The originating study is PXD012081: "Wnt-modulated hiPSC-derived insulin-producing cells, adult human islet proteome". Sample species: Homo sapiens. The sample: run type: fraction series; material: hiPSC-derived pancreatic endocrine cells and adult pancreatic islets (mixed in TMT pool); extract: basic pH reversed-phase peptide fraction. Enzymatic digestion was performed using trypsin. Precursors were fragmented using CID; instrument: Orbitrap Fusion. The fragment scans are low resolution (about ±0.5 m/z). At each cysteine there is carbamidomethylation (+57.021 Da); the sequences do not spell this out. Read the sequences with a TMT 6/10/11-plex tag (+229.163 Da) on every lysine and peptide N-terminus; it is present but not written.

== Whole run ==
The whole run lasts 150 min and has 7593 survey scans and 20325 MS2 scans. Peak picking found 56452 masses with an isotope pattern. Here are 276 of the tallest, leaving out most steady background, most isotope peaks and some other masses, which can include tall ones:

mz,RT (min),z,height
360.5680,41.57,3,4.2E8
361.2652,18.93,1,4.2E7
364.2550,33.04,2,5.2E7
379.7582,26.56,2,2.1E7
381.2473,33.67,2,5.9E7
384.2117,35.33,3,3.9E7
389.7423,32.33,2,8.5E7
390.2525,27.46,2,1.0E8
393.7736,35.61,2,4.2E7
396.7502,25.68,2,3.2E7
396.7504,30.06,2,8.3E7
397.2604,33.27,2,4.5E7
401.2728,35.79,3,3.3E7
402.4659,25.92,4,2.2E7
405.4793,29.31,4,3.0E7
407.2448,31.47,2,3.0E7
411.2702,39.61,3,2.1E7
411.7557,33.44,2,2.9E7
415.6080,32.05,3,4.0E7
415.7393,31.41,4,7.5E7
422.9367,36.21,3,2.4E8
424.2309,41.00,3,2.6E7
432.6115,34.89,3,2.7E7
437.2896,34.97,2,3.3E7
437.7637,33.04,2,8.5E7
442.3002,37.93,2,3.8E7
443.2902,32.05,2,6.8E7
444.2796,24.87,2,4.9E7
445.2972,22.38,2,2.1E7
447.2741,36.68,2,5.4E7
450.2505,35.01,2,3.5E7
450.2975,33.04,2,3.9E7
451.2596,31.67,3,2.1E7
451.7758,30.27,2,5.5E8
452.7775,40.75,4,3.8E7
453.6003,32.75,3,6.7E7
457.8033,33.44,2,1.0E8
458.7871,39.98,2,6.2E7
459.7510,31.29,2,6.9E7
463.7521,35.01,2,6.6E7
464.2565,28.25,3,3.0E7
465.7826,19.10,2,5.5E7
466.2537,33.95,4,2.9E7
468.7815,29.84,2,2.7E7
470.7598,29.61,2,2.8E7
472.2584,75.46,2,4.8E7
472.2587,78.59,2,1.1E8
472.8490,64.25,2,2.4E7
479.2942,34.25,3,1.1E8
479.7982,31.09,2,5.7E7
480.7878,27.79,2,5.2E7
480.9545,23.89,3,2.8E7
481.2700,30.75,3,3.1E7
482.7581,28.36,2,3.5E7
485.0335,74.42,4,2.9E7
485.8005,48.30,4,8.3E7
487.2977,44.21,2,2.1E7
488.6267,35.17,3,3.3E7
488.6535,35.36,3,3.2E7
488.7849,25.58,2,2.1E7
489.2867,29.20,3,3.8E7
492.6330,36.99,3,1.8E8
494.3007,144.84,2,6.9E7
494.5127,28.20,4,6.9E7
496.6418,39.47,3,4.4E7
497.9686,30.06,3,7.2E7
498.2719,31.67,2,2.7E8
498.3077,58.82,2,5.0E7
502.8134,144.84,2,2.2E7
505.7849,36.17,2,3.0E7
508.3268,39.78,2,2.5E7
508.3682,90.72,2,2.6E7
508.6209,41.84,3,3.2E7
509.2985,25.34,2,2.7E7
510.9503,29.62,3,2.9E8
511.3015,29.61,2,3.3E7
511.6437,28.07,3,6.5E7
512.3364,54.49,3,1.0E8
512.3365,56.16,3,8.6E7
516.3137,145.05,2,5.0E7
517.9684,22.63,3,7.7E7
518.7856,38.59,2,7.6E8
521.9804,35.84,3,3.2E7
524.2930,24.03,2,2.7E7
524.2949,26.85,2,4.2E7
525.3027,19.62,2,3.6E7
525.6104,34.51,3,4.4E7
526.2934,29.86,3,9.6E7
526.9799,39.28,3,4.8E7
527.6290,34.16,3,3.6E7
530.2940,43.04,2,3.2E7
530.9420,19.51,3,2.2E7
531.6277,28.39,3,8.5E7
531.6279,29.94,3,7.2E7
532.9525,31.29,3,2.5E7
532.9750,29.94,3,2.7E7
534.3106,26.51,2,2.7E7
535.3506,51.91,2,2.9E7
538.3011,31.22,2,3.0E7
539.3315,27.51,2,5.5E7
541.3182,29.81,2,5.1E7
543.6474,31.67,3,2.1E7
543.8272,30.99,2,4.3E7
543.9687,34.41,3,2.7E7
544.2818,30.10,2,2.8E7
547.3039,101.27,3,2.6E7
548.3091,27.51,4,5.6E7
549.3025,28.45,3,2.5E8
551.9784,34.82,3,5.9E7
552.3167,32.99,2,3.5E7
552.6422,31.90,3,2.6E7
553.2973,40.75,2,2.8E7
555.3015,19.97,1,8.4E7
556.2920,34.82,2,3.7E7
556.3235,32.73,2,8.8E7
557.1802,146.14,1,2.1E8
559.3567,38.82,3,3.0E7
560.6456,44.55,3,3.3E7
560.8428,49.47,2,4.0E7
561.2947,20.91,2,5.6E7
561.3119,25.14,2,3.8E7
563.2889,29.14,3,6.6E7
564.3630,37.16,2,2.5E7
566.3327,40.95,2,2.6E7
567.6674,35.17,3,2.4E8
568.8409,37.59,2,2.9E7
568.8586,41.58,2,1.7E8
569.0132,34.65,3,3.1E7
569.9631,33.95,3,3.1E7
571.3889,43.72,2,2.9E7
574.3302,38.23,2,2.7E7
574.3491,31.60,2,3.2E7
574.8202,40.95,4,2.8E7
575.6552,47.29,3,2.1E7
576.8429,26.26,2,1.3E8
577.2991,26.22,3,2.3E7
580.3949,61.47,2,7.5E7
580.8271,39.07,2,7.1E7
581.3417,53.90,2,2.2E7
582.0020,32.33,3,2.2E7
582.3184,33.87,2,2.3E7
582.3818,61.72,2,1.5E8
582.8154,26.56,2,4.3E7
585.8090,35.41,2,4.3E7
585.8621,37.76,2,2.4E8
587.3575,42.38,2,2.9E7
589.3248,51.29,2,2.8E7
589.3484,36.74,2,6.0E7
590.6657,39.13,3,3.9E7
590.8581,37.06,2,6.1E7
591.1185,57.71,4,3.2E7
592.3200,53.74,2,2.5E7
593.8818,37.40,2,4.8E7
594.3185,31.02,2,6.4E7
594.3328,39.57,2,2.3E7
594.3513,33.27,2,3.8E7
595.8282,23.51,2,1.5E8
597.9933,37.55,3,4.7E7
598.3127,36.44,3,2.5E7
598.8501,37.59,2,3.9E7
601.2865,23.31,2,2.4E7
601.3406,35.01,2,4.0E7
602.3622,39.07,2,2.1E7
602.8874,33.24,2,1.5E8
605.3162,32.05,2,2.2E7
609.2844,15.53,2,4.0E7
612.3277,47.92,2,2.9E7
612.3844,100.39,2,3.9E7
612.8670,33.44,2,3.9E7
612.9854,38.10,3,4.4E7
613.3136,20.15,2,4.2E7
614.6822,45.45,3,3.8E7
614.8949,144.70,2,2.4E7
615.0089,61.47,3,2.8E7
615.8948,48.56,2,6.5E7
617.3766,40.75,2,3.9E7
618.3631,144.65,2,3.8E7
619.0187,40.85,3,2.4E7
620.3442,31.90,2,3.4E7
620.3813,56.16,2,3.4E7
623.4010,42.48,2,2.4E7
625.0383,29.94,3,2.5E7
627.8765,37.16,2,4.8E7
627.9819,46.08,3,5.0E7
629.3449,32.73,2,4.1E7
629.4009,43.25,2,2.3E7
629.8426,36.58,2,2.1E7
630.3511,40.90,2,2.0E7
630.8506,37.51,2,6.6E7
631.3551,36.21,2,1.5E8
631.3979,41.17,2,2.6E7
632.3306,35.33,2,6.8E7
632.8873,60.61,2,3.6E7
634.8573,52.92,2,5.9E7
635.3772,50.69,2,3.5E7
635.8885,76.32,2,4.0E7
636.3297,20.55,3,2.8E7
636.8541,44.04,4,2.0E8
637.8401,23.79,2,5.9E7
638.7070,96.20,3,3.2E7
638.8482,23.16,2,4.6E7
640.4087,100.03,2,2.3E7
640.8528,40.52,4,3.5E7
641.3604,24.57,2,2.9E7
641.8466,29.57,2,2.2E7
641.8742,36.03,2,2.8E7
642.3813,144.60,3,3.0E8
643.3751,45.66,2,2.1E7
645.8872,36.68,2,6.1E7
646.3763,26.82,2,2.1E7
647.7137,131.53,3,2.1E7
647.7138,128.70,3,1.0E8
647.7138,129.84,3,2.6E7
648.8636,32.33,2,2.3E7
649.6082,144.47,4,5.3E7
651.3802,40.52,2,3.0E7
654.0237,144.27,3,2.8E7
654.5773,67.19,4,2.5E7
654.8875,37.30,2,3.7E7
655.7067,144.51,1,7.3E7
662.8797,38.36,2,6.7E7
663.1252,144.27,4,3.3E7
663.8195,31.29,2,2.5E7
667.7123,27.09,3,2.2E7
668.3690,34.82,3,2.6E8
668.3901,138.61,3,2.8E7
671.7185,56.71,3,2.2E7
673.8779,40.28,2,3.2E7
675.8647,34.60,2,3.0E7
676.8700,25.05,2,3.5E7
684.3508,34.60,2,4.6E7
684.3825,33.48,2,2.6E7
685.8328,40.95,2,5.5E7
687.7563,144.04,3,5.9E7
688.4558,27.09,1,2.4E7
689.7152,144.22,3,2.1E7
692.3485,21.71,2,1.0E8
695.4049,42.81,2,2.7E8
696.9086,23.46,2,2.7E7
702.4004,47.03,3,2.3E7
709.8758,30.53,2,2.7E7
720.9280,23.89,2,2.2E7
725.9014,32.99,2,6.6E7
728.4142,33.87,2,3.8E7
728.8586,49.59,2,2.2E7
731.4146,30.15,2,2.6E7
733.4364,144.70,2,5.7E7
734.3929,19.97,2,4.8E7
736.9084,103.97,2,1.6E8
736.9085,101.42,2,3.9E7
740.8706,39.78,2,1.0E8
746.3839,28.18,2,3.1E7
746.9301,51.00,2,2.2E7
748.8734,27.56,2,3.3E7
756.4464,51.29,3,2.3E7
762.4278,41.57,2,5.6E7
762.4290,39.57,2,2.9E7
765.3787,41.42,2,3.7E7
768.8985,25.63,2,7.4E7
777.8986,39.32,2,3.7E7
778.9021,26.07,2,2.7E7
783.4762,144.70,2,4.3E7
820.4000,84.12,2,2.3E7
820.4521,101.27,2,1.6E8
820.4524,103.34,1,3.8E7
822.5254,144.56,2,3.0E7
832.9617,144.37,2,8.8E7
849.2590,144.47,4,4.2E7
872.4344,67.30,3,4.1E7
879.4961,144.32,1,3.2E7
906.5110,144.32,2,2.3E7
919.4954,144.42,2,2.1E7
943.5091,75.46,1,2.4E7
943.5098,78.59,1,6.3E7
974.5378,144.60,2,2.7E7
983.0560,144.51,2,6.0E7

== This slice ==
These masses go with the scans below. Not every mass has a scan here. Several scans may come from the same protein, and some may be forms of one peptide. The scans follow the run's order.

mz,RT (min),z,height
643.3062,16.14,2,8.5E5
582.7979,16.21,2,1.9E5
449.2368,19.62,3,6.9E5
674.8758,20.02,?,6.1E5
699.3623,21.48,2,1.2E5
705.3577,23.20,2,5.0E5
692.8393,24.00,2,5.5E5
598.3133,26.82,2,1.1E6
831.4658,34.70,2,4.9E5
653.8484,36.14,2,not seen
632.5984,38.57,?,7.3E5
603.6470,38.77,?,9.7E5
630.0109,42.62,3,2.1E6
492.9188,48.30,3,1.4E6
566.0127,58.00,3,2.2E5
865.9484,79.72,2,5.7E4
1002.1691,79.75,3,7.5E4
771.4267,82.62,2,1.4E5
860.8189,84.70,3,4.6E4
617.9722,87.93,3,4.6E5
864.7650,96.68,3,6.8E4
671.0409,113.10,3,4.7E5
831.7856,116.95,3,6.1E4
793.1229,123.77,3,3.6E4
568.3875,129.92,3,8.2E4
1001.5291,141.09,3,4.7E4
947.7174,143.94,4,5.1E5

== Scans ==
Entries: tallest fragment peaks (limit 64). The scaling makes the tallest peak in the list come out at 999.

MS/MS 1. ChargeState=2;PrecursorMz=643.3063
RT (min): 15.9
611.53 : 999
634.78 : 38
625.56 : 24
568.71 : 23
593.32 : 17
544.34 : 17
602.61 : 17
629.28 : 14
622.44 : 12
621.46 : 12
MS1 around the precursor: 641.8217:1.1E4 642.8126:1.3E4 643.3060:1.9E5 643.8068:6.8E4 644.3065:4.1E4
ID: FSEM[Oxidation]QNER
How sure: about even
Next best: nothing close
Peak annotations: no ion series assigned

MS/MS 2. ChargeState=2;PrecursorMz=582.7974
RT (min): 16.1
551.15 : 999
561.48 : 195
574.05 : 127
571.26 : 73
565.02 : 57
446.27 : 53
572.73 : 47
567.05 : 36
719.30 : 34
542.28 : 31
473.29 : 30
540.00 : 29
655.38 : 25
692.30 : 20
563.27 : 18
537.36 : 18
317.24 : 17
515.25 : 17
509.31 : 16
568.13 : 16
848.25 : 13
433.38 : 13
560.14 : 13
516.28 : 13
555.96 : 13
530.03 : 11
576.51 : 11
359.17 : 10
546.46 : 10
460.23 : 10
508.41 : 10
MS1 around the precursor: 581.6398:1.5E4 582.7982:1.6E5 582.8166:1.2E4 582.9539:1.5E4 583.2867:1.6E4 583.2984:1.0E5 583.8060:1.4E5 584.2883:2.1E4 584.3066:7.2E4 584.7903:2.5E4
ID: LNM[Oxidation]DEAAR
How sure: more likely than not
Next best: nothing close
Peak annotations: y4 446.27 | y5 561.48 | p-18^2 574.05 | b4 719.30

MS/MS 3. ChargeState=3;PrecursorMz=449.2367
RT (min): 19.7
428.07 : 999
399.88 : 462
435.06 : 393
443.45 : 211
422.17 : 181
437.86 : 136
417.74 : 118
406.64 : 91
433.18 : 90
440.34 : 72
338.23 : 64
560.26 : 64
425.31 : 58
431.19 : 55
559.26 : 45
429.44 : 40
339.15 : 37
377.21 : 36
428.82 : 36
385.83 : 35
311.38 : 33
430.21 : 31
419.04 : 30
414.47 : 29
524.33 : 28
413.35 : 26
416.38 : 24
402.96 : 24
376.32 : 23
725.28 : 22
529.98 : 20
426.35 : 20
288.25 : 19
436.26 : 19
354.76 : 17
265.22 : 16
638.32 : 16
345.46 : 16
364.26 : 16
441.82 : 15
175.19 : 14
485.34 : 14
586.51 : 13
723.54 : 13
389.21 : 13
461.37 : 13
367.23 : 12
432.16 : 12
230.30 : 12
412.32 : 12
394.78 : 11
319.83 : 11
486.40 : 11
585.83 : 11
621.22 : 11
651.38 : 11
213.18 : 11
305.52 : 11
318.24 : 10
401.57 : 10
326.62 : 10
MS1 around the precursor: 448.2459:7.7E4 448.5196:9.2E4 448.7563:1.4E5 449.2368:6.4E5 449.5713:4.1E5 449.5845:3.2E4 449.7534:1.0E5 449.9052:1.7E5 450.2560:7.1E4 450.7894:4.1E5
ID: M[Oxidation]PM[Oxidation]SNVHLR
How sure: almost certain
Next best: nothing close
Peak annotations: b1 377.21 | y3 425.31 | y3 isotope 426.35 | y7-18^2 or y7-17^2 428.07 | p-18^3 443.45 | y4 524.33 | y6 725.28

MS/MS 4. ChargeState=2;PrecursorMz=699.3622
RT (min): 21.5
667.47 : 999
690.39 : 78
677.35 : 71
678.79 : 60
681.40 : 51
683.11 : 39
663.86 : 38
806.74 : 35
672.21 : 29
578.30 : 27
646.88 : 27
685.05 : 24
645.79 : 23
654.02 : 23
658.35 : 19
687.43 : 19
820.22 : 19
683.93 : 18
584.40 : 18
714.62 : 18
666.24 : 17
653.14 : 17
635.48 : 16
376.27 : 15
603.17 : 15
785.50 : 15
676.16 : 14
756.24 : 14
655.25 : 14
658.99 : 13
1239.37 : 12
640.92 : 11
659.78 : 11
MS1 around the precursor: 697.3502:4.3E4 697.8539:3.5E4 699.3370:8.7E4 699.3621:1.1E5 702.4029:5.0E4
ID: EQM[Oxidation]ADMAK
How sure: highly likely
Next best: nothing close
Peak annotations: y3 578.30 | a4 677.35 | p-18^2 690.39

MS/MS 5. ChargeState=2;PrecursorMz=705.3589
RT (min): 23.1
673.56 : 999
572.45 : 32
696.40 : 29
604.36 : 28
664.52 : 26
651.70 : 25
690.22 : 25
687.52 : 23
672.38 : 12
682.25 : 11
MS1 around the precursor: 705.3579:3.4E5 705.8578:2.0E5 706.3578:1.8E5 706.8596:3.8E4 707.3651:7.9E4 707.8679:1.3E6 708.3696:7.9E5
ID: MFGGP[Oxidation]GTASRPS
How sure: less likely
Next best: M[Oxidation]FGGPGTASRPS (less likely)
Peak annotations (first sequence): b4-18 604.36 | p-18^2 696.40

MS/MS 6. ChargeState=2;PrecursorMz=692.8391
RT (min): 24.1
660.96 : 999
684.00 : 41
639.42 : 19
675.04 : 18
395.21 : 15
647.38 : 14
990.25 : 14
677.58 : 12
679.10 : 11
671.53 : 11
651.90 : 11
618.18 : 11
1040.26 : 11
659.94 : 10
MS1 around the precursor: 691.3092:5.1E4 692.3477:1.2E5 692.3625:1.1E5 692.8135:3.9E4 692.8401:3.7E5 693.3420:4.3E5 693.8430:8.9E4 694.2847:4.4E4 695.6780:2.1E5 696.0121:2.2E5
ID: DAGM[Oxidation]Q[Deamidated]LQGYR
How sure: less likely
Next best: DAGM[Oxidation]QLQ[Deamidated]GYR (less likely)
Peak annotations (first sequence): no ion series assigned

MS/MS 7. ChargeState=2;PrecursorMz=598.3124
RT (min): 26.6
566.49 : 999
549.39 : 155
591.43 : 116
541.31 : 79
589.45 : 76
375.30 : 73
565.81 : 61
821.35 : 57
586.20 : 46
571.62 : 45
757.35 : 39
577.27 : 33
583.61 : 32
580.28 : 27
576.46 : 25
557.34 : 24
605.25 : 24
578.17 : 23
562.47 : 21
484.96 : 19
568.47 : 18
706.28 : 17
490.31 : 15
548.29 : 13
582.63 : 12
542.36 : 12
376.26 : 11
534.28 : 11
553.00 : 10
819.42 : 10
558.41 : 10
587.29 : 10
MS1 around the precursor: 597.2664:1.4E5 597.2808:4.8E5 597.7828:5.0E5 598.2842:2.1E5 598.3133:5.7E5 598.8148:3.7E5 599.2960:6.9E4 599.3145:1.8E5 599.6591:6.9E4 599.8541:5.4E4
ID: M[Oxidation]IN[Deamidated]TDLSR
How sure: almost certain
Next best: nothing close
Peak annotations: y3 375.30 | y3 isotope 376.26 | a3 577.27 | p-18^2 589.45 | y5 591.43 | b3 605.25 | b5 821.35

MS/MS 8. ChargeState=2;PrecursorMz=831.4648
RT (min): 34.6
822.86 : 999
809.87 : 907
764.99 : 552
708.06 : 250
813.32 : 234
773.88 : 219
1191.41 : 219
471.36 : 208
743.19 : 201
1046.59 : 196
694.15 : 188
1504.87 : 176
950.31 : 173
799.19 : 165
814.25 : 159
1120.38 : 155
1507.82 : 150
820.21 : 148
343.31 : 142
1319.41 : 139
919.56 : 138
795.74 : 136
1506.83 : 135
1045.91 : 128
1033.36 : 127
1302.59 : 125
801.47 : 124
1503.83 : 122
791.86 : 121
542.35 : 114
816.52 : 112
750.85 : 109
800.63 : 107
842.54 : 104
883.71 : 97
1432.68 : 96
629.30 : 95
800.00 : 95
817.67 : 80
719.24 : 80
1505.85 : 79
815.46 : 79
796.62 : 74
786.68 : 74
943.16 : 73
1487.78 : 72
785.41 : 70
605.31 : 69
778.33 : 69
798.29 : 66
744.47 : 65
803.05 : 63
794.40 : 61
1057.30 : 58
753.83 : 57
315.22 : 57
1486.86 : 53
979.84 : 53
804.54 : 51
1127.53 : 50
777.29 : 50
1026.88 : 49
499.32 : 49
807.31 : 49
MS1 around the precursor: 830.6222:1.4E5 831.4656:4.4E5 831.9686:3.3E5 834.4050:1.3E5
ID: LQASNVTNKND
How sure: almost certain
Next best: nothing close
Peak annotations: a1 315.22 | b1 343.31 | b2 471.36 | b3 542.35 | y3 605.31 | b4 629.30 | y4 719.24 | b5 743.19 | b10^2 764.99 | y5 820.21 | b6 842.54 | y6 919.56 | b7 943.16 | y7 1033.36 | b8 1057.30 | y8 1120.38 | y9 1191.41 | y10 1319.41

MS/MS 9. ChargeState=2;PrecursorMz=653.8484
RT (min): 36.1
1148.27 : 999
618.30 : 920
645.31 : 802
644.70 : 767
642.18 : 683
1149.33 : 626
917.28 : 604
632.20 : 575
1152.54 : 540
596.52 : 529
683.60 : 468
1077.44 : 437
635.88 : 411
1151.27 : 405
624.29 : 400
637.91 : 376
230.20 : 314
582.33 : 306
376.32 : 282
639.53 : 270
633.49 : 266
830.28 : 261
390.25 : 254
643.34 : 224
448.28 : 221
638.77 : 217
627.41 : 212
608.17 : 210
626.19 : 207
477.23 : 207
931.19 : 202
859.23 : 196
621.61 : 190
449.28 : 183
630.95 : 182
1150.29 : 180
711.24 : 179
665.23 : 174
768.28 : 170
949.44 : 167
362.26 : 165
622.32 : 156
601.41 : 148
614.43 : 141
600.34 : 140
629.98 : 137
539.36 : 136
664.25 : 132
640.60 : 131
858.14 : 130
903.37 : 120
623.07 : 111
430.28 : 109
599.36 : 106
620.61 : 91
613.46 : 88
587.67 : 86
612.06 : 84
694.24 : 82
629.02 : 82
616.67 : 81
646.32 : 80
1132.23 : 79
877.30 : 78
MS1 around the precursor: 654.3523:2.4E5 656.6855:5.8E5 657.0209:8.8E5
ID: CSFSGYK
How sure: almost certain
Next best: nothing close
Peak annotations: a1 362.26 | y1 376.32 | b1 390.25 | b2 477.23 | y2 539.36 | y3 596.52 | b3 624.29 | p-18^2 645.31 | y4 683.60 | b4 711.24 | b5 768.28 | y5 830.28 | y6 917.28

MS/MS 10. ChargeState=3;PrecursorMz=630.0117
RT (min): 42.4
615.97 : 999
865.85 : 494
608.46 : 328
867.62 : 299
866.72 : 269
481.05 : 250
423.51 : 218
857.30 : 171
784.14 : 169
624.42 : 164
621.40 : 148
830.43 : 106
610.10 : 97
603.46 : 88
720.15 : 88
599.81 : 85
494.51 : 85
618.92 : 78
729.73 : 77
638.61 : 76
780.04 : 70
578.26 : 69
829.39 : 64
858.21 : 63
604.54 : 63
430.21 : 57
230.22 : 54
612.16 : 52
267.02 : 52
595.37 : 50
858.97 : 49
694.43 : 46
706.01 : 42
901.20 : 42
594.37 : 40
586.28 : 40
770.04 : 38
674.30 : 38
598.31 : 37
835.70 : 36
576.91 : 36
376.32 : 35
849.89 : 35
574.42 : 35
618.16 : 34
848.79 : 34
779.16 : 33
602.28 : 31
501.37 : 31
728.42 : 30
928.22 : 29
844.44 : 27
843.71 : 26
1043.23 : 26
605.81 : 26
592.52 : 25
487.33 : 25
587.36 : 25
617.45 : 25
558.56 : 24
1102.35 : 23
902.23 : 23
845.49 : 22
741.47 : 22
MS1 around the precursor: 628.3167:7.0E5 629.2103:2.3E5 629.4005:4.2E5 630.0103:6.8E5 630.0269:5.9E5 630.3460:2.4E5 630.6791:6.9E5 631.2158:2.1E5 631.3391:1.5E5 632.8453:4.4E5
ID: TGIKECQYQFR
How sure: highly likely
Next best: nothing close
Peak annotations: b5^2 494.51 | b3 501.37 | b6^2 574.42 | p-18^3 624.42 | b7^2 638.61 | y8^2 694.43 | b8^2 720.15 | y5 741.47 | b9^2 784.14 | b10^2 857.30

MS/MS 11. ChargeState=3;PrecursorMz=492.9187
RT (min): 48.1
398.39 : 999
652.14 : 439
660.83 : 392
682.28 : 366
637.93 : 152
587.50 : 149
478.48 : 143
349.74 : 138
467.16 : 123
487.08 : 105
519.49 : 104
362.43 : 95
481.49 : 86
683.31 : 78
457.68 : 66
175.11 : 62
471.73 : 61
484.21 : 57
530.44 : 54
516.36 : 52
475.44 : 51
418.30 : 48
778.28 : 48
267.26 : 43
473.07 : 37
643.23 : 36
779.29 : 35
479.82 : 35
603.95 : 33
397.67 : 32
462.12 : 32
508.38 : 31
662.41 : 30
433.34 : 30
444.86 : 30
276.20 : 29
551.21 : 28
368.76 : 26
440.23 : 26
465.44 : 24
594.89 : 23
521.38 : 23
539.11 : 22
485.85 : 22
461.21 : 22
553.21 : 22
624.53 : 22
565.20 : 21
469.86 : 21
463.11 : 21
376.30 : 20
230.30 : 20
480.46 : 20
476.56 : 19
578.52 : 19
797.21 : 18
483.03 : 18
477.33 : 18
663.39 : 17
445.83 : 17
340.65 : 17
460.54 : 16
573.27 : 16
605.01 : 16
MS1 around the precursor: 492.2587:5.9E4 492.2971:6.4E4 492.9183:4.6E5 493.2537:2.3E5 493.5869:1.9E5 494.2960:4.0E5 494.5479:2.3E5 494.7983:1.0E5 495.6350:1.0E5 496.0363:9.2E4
ID: FRFDYTNER
How sure: almost certain
Next best: nothing close
Peak annotations: y1 175.11 | b4^2 398.39 | y3 418.30 | b5^2 479.82 | p-18^3 487.08 | b2-17 516.36 | y4 519.49 | b6^2 530.44 | b7^2 587.50 | b8^2 652.14 | b3-18 662.41 | b3-18 isotope 663.39 | y5 682.28 | y5 isotope 683.31

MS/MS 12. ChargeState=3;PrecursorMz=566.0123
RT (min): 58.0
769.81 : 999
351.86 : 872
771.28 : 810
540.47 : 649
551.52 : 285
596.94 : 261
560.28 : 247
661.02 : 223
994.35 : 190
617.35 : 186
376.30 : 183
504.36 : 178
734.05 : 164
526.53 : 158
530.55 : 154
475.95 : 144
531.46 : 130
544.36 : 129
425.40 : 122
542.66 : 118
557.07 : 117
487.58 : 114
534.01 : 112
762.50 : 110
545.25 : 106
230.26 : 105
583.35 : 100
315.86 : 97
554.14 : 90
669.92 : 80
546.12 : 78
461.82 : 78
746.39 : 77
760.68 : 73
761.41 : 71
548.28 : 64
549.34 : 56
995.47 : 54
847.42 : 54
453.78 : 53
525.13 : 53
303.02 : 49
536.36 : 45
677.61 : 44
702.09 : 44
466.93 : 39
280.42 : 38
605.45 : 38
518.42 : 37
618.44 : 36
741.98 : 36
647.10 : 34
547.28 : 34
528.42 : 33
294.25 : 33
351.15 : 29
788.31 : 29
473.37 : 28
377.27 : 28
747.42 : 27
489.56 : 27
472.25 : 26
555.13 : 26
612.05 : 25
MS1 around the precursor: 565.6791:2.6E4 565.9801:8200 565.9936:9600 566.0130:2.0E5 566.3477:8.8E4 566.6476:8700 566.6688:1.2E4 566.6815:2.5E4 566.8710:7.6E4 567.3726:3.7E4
ID: KDFTELQK
How sure: almost certain
Next best: nothing close
Peak annotations: b1^2 294.25 | b2^2 351.86 | y1 376.30 | y1 isotope 377.27 | b3^2 425.40 | b4^2 475.95 | y2 504.36 | b5^2 540.47 | p-18^3 560.28 | b6^2 596.94 | y3 617.35 | y3 isotope 618.44 | b7^2 661.02 | y4 746.39 | y4 isotope 747.42 | y5 847.42

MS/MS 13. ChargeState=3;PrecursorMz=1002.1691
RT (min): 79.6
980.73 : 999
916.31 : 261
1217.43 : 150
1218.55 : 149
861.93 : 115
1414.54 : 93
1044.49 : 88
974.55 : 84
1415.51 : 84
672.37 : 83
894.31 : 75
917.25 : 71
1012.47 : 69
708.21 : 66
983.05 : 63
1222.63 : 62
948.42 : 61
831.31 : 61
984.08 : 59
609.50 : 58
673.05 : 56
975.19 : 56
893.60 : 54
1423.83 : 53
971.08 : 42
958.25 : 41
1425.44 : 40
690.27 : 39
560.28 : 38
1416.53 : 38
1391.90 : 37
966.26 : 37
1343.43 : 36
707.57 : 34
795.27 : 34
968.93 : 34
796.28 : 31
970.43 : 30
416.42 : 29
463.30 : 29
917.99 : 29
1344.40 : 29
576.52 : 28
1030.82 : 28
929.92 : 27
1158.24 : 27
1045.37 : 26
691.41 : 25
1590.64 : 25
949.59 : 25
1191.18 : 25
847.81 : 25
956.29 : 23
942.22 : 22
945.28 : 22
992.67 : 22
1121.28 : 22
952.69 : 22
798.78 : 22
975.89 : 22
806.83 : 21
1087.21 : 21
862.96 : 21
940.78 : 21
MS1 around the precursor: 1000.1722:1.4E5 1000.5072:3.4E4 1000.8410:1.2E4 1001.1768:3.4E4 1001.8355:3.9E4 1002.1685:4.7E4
ID: unknown

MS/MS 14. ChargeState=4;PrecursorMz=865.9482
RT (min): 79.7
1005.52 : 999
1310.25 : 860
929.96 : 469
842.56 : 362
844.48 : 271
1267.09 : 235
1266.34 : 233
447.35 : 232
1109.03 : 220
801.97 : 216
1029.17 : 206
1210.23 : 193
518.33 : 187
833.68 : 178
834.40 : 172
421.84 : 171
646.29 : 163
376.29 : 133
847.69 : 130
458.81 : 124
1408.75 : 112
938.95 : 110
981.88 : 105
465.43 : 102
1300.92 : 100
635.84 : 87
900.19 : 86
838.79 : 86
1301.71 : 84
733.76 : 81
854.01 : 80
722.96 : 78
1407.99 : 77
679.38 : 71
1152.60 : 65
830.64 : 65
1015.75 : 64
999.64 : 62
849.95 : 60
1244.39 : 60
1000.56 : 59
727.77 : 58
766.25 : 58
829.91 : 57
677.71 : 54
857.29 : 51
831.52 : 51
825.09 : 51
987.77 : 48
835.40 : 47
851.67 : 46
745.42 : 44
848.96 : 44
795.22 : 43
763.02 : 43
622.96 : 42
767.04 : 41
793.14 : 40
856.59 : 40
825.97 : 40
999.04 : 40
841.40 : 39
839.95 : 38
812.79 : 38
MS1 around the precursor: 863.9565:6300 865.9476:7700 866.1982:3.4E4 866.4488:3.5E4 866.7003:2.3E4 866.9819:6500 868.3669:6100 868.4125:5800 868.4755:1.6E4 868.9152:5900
ID: ARPSQFPEQSSSAQQN[Deamidated]GSVSDISPVQAAK
How sure: more likely than not
Next best: ARPSQFPEQSSSAQQ[Deamidated]NGSVSDISPVQAAK (less likely); ARPSQFPEQSSSAQ[Deamidated]QNGSVSDISPVQAAK (less likely)
Peak annotations (first sequence): y1 376.29 | y6^2 421.84 | y2 447.35 | b6^2 458.81 | y7^2 465.43 | y3 518.33 | y10^2 622.96 | b9^2 635.84 | y4 646.29 | b10^2 679.38 | b11^2 722.96 | y5 745.42 | y14^2 or b13^2 801.97 | y6 842.56 | b15^2 or y16^2 929.96 | b19^2 1109.03 | b20^2 1152.60 | b21^2 1210.23 | b22^2 1267.09 | b23^2 1310.25

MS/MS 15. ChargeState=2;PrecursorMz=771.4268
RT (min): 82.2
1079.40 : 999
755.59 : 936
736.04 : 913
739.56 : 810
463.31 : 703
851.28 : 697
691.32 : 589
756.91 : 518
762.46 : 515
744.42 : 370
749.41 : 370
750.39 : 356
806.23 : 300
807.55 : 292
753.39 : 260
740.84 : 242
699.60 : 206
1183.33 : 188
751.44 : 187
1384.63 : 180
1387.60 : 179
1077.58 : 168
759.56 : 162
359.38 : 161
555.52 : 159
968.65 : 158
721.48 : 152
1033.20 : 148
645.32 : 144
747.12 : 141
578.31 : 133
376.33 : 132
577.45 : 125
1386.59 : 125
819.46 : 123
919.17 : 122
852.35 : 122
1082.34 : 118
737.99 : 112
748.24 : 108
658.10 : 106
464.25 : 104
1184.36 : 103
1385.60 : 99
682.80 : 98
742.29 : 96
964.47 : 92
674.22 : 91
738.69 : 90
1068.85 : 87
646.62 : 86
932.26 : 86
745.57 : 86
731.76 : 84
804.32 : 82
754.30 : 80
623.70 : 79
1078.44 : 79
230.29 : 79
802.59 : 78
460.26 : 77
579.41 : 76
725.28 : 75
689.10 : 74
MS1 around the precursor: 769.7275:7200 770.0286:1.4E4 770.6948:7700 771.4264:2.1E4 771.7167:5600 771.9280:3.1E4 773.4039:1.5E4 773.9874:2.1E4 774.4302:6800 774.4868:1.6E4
ID: ETYLDLDSK
How sure: almost certain
Next best: nothing close
Peak annotations: y1 376.33 | y2 463.31 | y2 isotope 464.25 | y3 578.31 | y4-17 674.22 | y4 691.32 | b4 736.04 | p-18^2 762.46 | y5 806.23 | b5 851.28 | b5 isotope 852.35 | y6 919.17 | b6 964.47 | b7 1079.40 | y7 1082.34 | y8 1183.33 | y8 isotope 1184.36

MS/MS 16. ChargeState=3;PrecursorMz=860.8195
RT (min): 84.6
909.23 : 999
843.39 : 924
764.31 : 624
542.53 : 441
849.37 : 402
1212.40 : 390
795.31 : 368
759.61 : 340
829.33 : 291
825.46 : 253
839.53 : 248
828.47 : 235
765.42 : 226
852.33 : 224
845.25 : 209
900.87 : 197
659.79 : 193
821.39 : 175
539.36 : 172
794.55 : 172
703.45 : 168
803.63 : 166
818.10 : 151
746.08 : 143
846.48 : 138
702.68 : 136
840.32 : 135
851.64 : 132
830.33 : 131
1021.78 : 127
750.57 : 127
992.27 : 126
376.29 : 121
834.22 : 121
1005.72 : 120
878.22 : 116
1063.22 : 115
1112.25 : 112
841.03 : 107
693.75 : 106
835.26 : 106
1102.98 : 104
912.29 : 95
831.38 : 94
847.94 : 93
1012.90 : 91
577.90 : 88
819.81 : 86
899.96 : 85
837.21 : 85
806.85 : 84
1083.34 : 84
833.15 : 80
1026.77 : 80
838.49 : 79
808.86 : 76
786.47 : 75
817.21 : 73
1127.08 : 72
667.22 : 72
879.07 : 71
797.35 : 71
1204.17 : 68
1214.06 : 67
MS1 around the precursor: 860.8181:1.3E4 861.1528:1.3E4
ID: QGPVKDAYSLANNPQYK
How sure: almost certain
Next best: nothing close
Peak annotations: y1 376.29 | y2 539.36 | b6^2 542.53 | b7^2 577.90 | b8^2 659.79 | y3 667.22 | b10-18^2 750.57 | b10^2 759.61 | y4 764.31 | y4 isotope 765.42 | b11^2 795.31 | y12^2 806.85 | b12^2 852.33 | b13^2 909.23 | b15^2 1021.78 | y16^2 1112.25

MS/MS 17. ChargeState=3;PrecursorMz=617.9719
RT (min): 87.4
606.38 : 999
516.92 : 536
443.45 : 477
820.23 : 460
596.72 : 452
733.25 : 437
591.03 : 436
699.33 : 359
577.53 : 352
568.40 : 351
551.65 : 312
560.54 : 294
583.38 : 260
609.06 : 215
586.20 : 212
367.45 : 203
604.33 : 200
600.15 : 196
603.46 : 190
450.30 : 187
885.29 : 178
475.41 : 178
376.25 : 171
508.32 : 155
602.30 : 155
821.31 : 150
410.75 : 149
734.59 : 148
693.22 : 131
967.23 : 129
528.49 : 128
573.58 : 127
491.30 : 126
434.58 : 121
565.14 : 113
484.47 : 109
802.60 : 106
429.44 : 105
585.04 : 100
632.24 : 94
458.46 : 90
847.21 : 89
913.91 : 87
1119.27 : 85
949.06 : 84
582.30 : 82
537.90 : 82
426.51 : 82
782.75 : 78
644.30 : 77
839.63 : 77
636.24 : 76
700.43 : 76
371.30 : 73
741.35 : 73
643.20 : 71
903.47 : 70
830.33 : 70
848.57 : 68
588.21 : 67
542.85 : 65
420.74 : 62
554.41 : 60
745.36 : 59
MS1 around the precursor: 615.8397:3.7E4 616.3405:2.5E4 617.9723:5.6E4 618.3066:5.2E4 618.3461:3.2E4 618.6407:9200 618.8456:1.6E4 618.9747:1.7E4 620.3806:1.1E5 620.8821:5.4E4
ID: GQLGNWM[Oxidation]SPADFQR
How sure: almost certain
Next best: nothing close
Peak annotations: y7^2 410.75 | y3 450.30 | y8^2 484.47 | b7^2 516.92 | b8^2 560.54 | y4 565.14 | y9^2 577.53 | b9^2 609.06 | y5 636.24 | b10^2 644.30 | b5 699.33 | b5 isotope 700.43 | y6 733.25 | y7 820.23 | y7 isotope 821.31 | b13-18^2 830.33 | b13^2 839.63 | b6 885.29 | y8 967.23 | b8 1119.27

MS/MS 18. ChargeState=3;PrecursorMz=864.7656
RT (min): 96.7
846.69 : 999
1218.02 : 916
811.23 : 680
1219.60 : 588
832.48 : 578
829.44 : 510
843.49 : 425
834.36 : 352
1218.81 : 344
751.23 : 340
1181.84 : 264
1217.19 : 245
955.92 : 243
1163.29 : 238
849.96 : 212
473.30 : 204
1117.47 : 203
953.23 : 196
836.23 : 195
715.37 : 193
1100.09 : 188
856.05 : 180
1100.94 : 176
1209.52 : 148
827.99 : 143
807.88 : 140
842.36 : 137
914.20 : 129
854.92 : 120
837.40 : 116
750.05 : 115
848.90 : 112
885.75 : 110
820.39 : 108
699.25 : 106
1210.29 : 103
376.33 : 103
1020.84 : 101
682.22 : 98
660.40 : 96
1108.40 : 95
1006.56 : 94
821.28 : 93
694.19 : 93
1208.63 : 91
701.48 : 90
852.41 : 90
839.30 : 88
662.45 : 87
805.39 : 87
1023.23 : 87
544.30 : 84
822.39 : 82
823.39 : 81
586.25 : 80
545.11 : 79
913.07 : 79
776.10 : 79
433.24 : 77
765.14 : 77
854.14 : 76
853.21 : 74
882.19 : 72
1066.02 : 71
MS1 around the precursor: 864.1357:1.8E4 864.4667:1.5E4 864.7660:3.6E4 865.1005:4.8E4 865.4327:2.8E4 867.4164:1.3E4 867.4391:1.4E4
ID: YCESLACCRPLSTANFGK
How sure: almost certain
Next best: nothing close
Peak annotations: y2 433.24 | y10^2 660.40 | b3 682.22 | y4 694.19 | b9^2 715.37 | b4-18 751.23 | y5 765.14 | b11-18^2 or y12-18^2 811.23 | y12^2 or b11^2 820.39 | a5 854.14 | y13^2 856.05 | b5 882.19 | b13^2 914.20 | y7 or b6 953.23 | y15^2 955.92 | y16^2 1020.84 | y9 1163.29

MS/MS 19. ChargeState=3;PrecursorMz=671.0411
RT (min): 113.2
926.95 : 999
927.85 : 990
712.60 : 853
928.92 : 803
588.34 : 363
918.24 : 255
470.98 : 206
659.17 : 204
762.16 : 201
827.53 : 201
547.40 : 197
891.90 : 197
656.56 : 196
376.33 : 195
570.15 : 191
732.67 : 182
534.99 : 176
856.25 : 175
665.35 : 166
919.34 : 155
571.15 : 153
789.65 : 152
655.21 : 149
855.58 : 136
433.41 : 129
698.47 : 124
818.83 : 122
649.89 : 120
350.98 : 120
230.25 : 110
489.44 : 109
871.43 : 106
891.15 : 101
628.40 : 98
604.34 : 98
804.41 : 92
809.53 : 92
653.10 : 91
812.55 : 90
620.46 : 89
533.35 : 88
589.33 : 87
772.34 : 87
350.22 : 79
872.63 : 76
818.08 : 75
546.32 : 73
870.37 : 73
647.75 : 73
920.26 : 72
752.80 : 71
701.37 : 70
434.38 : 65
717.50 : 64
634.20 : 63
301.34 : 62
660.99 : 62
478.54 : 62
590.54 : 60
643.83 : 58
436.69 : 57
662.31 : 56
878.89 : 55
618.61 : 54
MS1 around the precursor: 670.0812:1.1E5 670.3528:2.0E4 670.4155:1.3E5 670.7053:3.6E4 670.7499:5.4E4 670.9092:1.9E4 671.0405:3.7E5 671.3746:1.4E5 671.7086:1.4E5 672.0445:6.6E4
ID: ASAELALGENSEVLK, carrying a sodium ion in place of a proton (+21.982 Da) at an undetermined site
How sure: highly likely
Next best: nothing close
Peak annotations: b1 301.34 | y1 376.33 | y2 489.44 | b9^2 547.40 | y3 or b4 588.34 | b10^2 604.34 | y9^2 620.46 | p-18^3 665.35 | b5 701.37 | y11^2 or b12^2 712.60 | y4 717.50 | b13^2 762.16 | b6 772.34 | y5 804.41 | b14-18^2 809.53 | y13^2 812.55 | y14^2 856.25

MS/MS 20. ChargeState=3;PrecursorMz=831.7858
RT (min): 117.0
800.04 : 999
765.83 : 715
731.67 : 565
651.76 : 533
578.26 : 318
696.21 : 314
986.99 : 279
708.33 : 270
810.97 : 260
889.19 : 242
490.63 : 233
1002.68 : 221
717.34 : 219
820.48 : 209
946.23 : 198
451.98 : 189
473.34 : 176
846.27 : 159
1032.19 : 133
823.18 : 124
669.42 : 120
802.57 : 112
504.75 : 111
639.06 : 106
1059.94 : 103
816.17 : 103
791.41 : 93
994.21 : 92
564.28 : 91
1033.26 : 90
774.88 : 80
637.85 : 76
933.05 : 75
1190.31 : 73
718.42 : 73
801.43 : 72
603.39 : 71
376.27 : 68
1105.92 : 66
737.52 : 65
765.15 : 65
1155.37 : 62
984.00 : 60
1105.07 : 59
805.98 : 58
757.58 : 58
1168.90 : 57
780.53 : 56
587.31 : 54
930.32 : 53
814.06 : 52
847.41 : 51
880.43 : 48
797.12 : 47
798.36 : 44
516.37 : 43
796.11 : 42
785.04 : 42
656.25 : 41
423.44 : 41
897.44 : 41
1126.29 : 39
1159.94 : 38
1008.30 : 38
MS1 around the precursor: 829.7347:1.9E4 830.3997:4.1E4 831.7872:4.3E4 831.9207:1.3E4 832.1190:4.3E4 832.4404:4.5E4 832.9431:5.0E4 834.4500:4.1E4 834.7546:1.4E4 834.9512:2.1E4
ID: KSIDEMNNAWENLNK
How sure: almost certain
Next best: nothing close
Peak annotations: y1 376.27 | b4^2 451.98 | b1 587.31 | y3 603.39 | b7^2 639.06 | b2-18 656.25 | b8^2 696.21 | y4 717.34 | y4 isotope 718.42 | y10^2 or b9^2 731.67 | y5 846.27 | y5 isotope 847.41 | b11^2 889.19 | b12^2 946.23 | b13^2 1002.68 | y6 1032.19 | y6 isotope 1033.26 | b14^2 1059.94

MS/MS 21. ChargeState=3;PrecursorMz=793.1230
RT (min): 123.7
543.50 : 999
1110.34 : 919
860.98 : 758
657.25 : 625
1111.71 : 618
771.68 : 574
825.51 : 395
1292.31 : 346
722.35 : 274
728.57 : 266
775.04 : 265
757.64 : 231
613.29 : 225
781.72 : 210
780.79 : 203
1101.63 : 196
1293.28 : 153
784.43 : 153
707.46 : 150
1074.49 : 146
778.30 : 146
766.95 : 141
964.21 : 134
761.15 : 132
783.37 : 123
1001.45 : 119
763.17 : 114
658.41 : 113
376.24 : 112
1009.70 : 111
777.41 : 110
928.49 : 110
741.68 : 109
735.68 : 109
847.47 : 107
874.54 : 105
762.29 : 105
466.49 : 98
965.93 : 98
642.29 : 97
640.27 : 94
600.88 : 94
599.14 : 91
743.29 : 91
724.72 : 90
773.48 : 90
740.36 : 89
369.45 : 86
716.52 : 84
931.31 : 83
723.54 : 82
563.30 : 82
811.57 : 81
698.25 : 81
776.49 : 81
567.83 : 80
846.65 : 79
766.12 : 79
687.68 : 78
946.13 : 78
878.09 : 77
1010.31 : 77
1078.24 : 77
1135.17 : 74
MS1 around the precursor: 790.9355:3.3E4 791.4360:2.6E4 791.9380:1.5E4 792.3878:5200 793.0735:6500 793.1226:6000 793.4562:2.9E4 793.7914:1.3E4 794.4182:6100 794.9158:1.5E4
ID: EGFCLQNVDKAPLAK
How sure: almost certain
Next best: nothing close
Peak annotations: y1 376.24 | y6^2 543.50 | b3 563.30 | y7^2 600.88 | y4-17 640.27 | y4 657.25 | y4 isotope 658.41 | y9^2 707.46 | y10^2 771.68 | b10^2 825.51 | b11^2 860.98 | b6-18 946.13 | b6 964.21 | b13^2 965.93 | y14^2 1010.31 | b7 1078.24 | b9 1292.31 | b9 isotope 1293.28

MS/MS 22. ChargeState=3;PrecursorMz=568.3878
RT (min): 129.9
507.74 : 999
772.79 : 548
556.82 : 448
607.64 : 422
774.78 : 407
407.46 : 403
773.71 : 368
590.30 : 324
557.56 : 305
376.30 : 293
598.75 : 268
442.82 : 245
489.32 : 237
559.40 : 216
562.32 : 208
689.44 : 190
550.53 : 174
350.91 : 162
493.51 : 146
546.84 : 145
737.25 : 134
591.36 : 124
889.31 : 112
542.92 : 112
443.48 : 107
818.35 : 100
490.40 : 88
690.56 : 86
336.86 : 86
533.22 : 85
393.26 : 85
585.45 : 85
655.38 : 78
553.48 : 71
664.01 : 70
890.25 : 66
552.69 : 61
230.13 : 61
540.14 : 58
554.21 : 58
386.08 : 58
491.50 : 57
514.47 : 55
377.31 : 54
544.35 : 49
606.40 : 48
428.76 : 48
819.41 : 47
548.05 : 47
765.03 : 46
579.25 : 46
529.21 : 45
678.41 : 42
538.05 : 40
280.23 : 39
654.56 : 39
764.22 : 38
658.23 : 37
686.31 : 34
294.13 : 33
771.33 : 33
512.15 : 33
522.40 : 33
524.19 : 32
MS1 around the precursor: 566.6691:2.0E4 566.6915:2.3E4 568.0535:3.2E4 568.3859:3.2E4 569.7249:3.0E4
ID: KLLAEVTLK isolated at M+1
How sure: highly likely
Next best: FRRSLLLLVK (less likely)
Peak annotations (first sequence): b2^2 350.91 | y1 376.30 | y1 isotope 377.31 | b3^2 407.46 | b4^2 442.82 | y2 489.32 | y2 isotope 490.40 | b5^2 507.74 | b6^2 556.82 | a1 559.40 | p-18^3 562.32 | y3 590.30 | y3 isotope 591.36 | b7^2 607.64 | b8^2 664.01 | y4 689.44 | y4 isotope 690.56 | y5 818.35 | y5 isotope 819.41

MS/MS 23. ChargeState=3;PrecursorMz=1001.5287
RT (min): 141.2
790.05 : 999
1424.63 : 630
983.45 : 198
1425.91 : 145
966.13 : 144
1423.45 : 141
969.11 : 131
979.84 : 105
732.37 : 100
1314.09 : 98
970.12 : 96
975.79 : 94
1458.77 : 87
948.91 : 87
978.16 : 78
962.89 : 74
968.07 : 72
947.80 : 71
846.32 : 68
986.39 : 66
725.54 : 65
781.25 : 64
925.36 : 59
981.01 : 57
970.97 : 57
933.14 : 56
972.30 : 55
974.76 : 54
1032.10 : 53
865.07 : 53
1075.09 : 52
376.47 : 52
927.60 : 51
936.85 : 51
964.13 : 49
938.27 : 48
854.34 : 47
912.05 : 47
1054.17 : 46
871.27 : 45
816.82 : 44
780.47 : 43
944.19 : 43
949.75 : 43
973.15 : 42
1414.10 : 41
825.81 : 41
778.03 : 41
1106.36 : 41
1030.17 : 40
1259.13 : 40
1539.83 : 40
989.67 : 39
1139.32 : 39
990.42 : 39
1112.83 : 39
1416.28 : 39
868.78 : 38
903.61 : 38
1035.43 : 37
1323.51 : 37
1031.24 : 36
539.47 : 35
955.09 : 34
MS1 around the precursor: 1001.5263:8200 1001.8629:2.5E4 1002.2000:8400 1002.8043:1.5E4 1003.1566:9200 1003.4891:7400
ID: QQYESVAAKN[Deamidated]LQEAEEWYK
How sure: highly likely
Next best: nothing close
Peak annotations: y2 539.47 | y3 725.54 | b9^2 732.37 | b10^2 790.05 | y4 854.34 | y11^2 948.91 | b13-18^2 966.13 | y12-18^2 or y12-17^2 975.79 | y5 983.45 | b7 1035.43 | b15^2 1075.09 | y17^2 1259.13 | b18^2 or y18-18^2 1314.09 | y9 1424.63 | y10 1539.83

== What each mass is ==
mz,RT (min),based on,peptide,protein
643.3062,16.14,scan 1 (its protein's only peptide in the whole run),FSEM[Oxidation]QNER (uncertain),"MTPAP, if the peptide is right (rests on one peptide)"
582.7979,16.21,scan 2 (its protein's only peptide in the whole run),LNM[Oxidation]DEAAR (uncertain),"RBL2, if the peptide is right (rests on one peptide)"
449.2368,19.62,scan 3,M[Oxidation]PM[Oxidation]SNVHLR,AOX1
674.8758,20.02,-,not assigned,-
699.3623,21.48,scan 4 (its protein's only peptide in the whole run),EQM[Oxidation]ADMAK,SPEN (rests on one peptide)
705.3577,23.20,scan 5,MFGGP[Oxidation]GTASRPS (only a guess),"VIM, if the peptide is right"
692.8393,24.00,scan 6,DAGM[Oxidation]Q[Deamidated]LQGYR (only a guess),"GOT2, if the peptide is right"
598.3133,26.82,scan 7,M[Oxidation]IN[Deamidated]TDLSR,RPL4
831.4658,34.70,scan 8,LQASNVTNKND,RALY
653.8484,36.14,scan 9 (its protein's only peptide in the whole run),CSFSGYK,RPL24 (rests on one peptide)
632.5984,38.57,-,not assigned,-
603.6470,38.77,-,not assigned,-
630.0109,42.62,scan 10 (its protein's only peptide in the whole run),TGIKECQYQFR,WNT5A (rests on one peptide)
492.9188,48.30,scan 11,FRFDYTNER,POLR2A
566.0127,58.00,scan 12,KDFTELQK,MACF1
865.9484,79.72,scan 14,ARPSQFPEQSSSAQQN[Deamidated]GSVSDISPVQAAK (site uncertain),KIF2A
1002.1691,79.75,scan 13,not assigned,-
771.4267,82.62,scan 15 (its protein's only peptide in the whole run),ETYLDLDSK,SMC6 (rests on one peptide)
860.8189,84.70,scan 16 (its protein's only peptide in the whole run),QGPVKDAYSLANNPQYK,CAPN7 (rests on one peptide)
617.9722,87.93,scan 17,GQLGNWM[Oxidation]SPADFQR,PCK2
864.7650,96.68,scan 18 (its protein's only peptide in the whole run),YCESLACCRPLSTANFGK,RFX5 (rests on one peptide)
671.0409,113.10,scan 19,ASAELALGENSEVLK + a sodium ion in place of a proton (+21.982 Da) (site open),GOT2
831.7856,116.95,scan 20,KSIDEMNNAWENLNK,MACF1
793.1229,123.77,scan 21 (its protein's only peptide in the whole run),EGFCLQNVDKAPLAK,RPS6KA5 (rests on one peptide)
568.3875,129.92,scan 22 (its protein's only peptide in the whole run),KLLAEVTLK isolated at M+1,FARSA (rests on one peptide)
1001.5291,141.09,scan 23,QQYESVAAKN[Deamidated]LQEAEEWYK,VIM
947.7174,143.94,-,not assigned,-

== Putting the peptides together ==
- Scans 12 and 20: 2 peptides of Microtubule-actin cross-linking factor 1, isoforms 1/2/3/4/5 (MACF1, Q9UPN3). These scans cover residues 4306-4313 and 6085-6099 of its 7388 residues.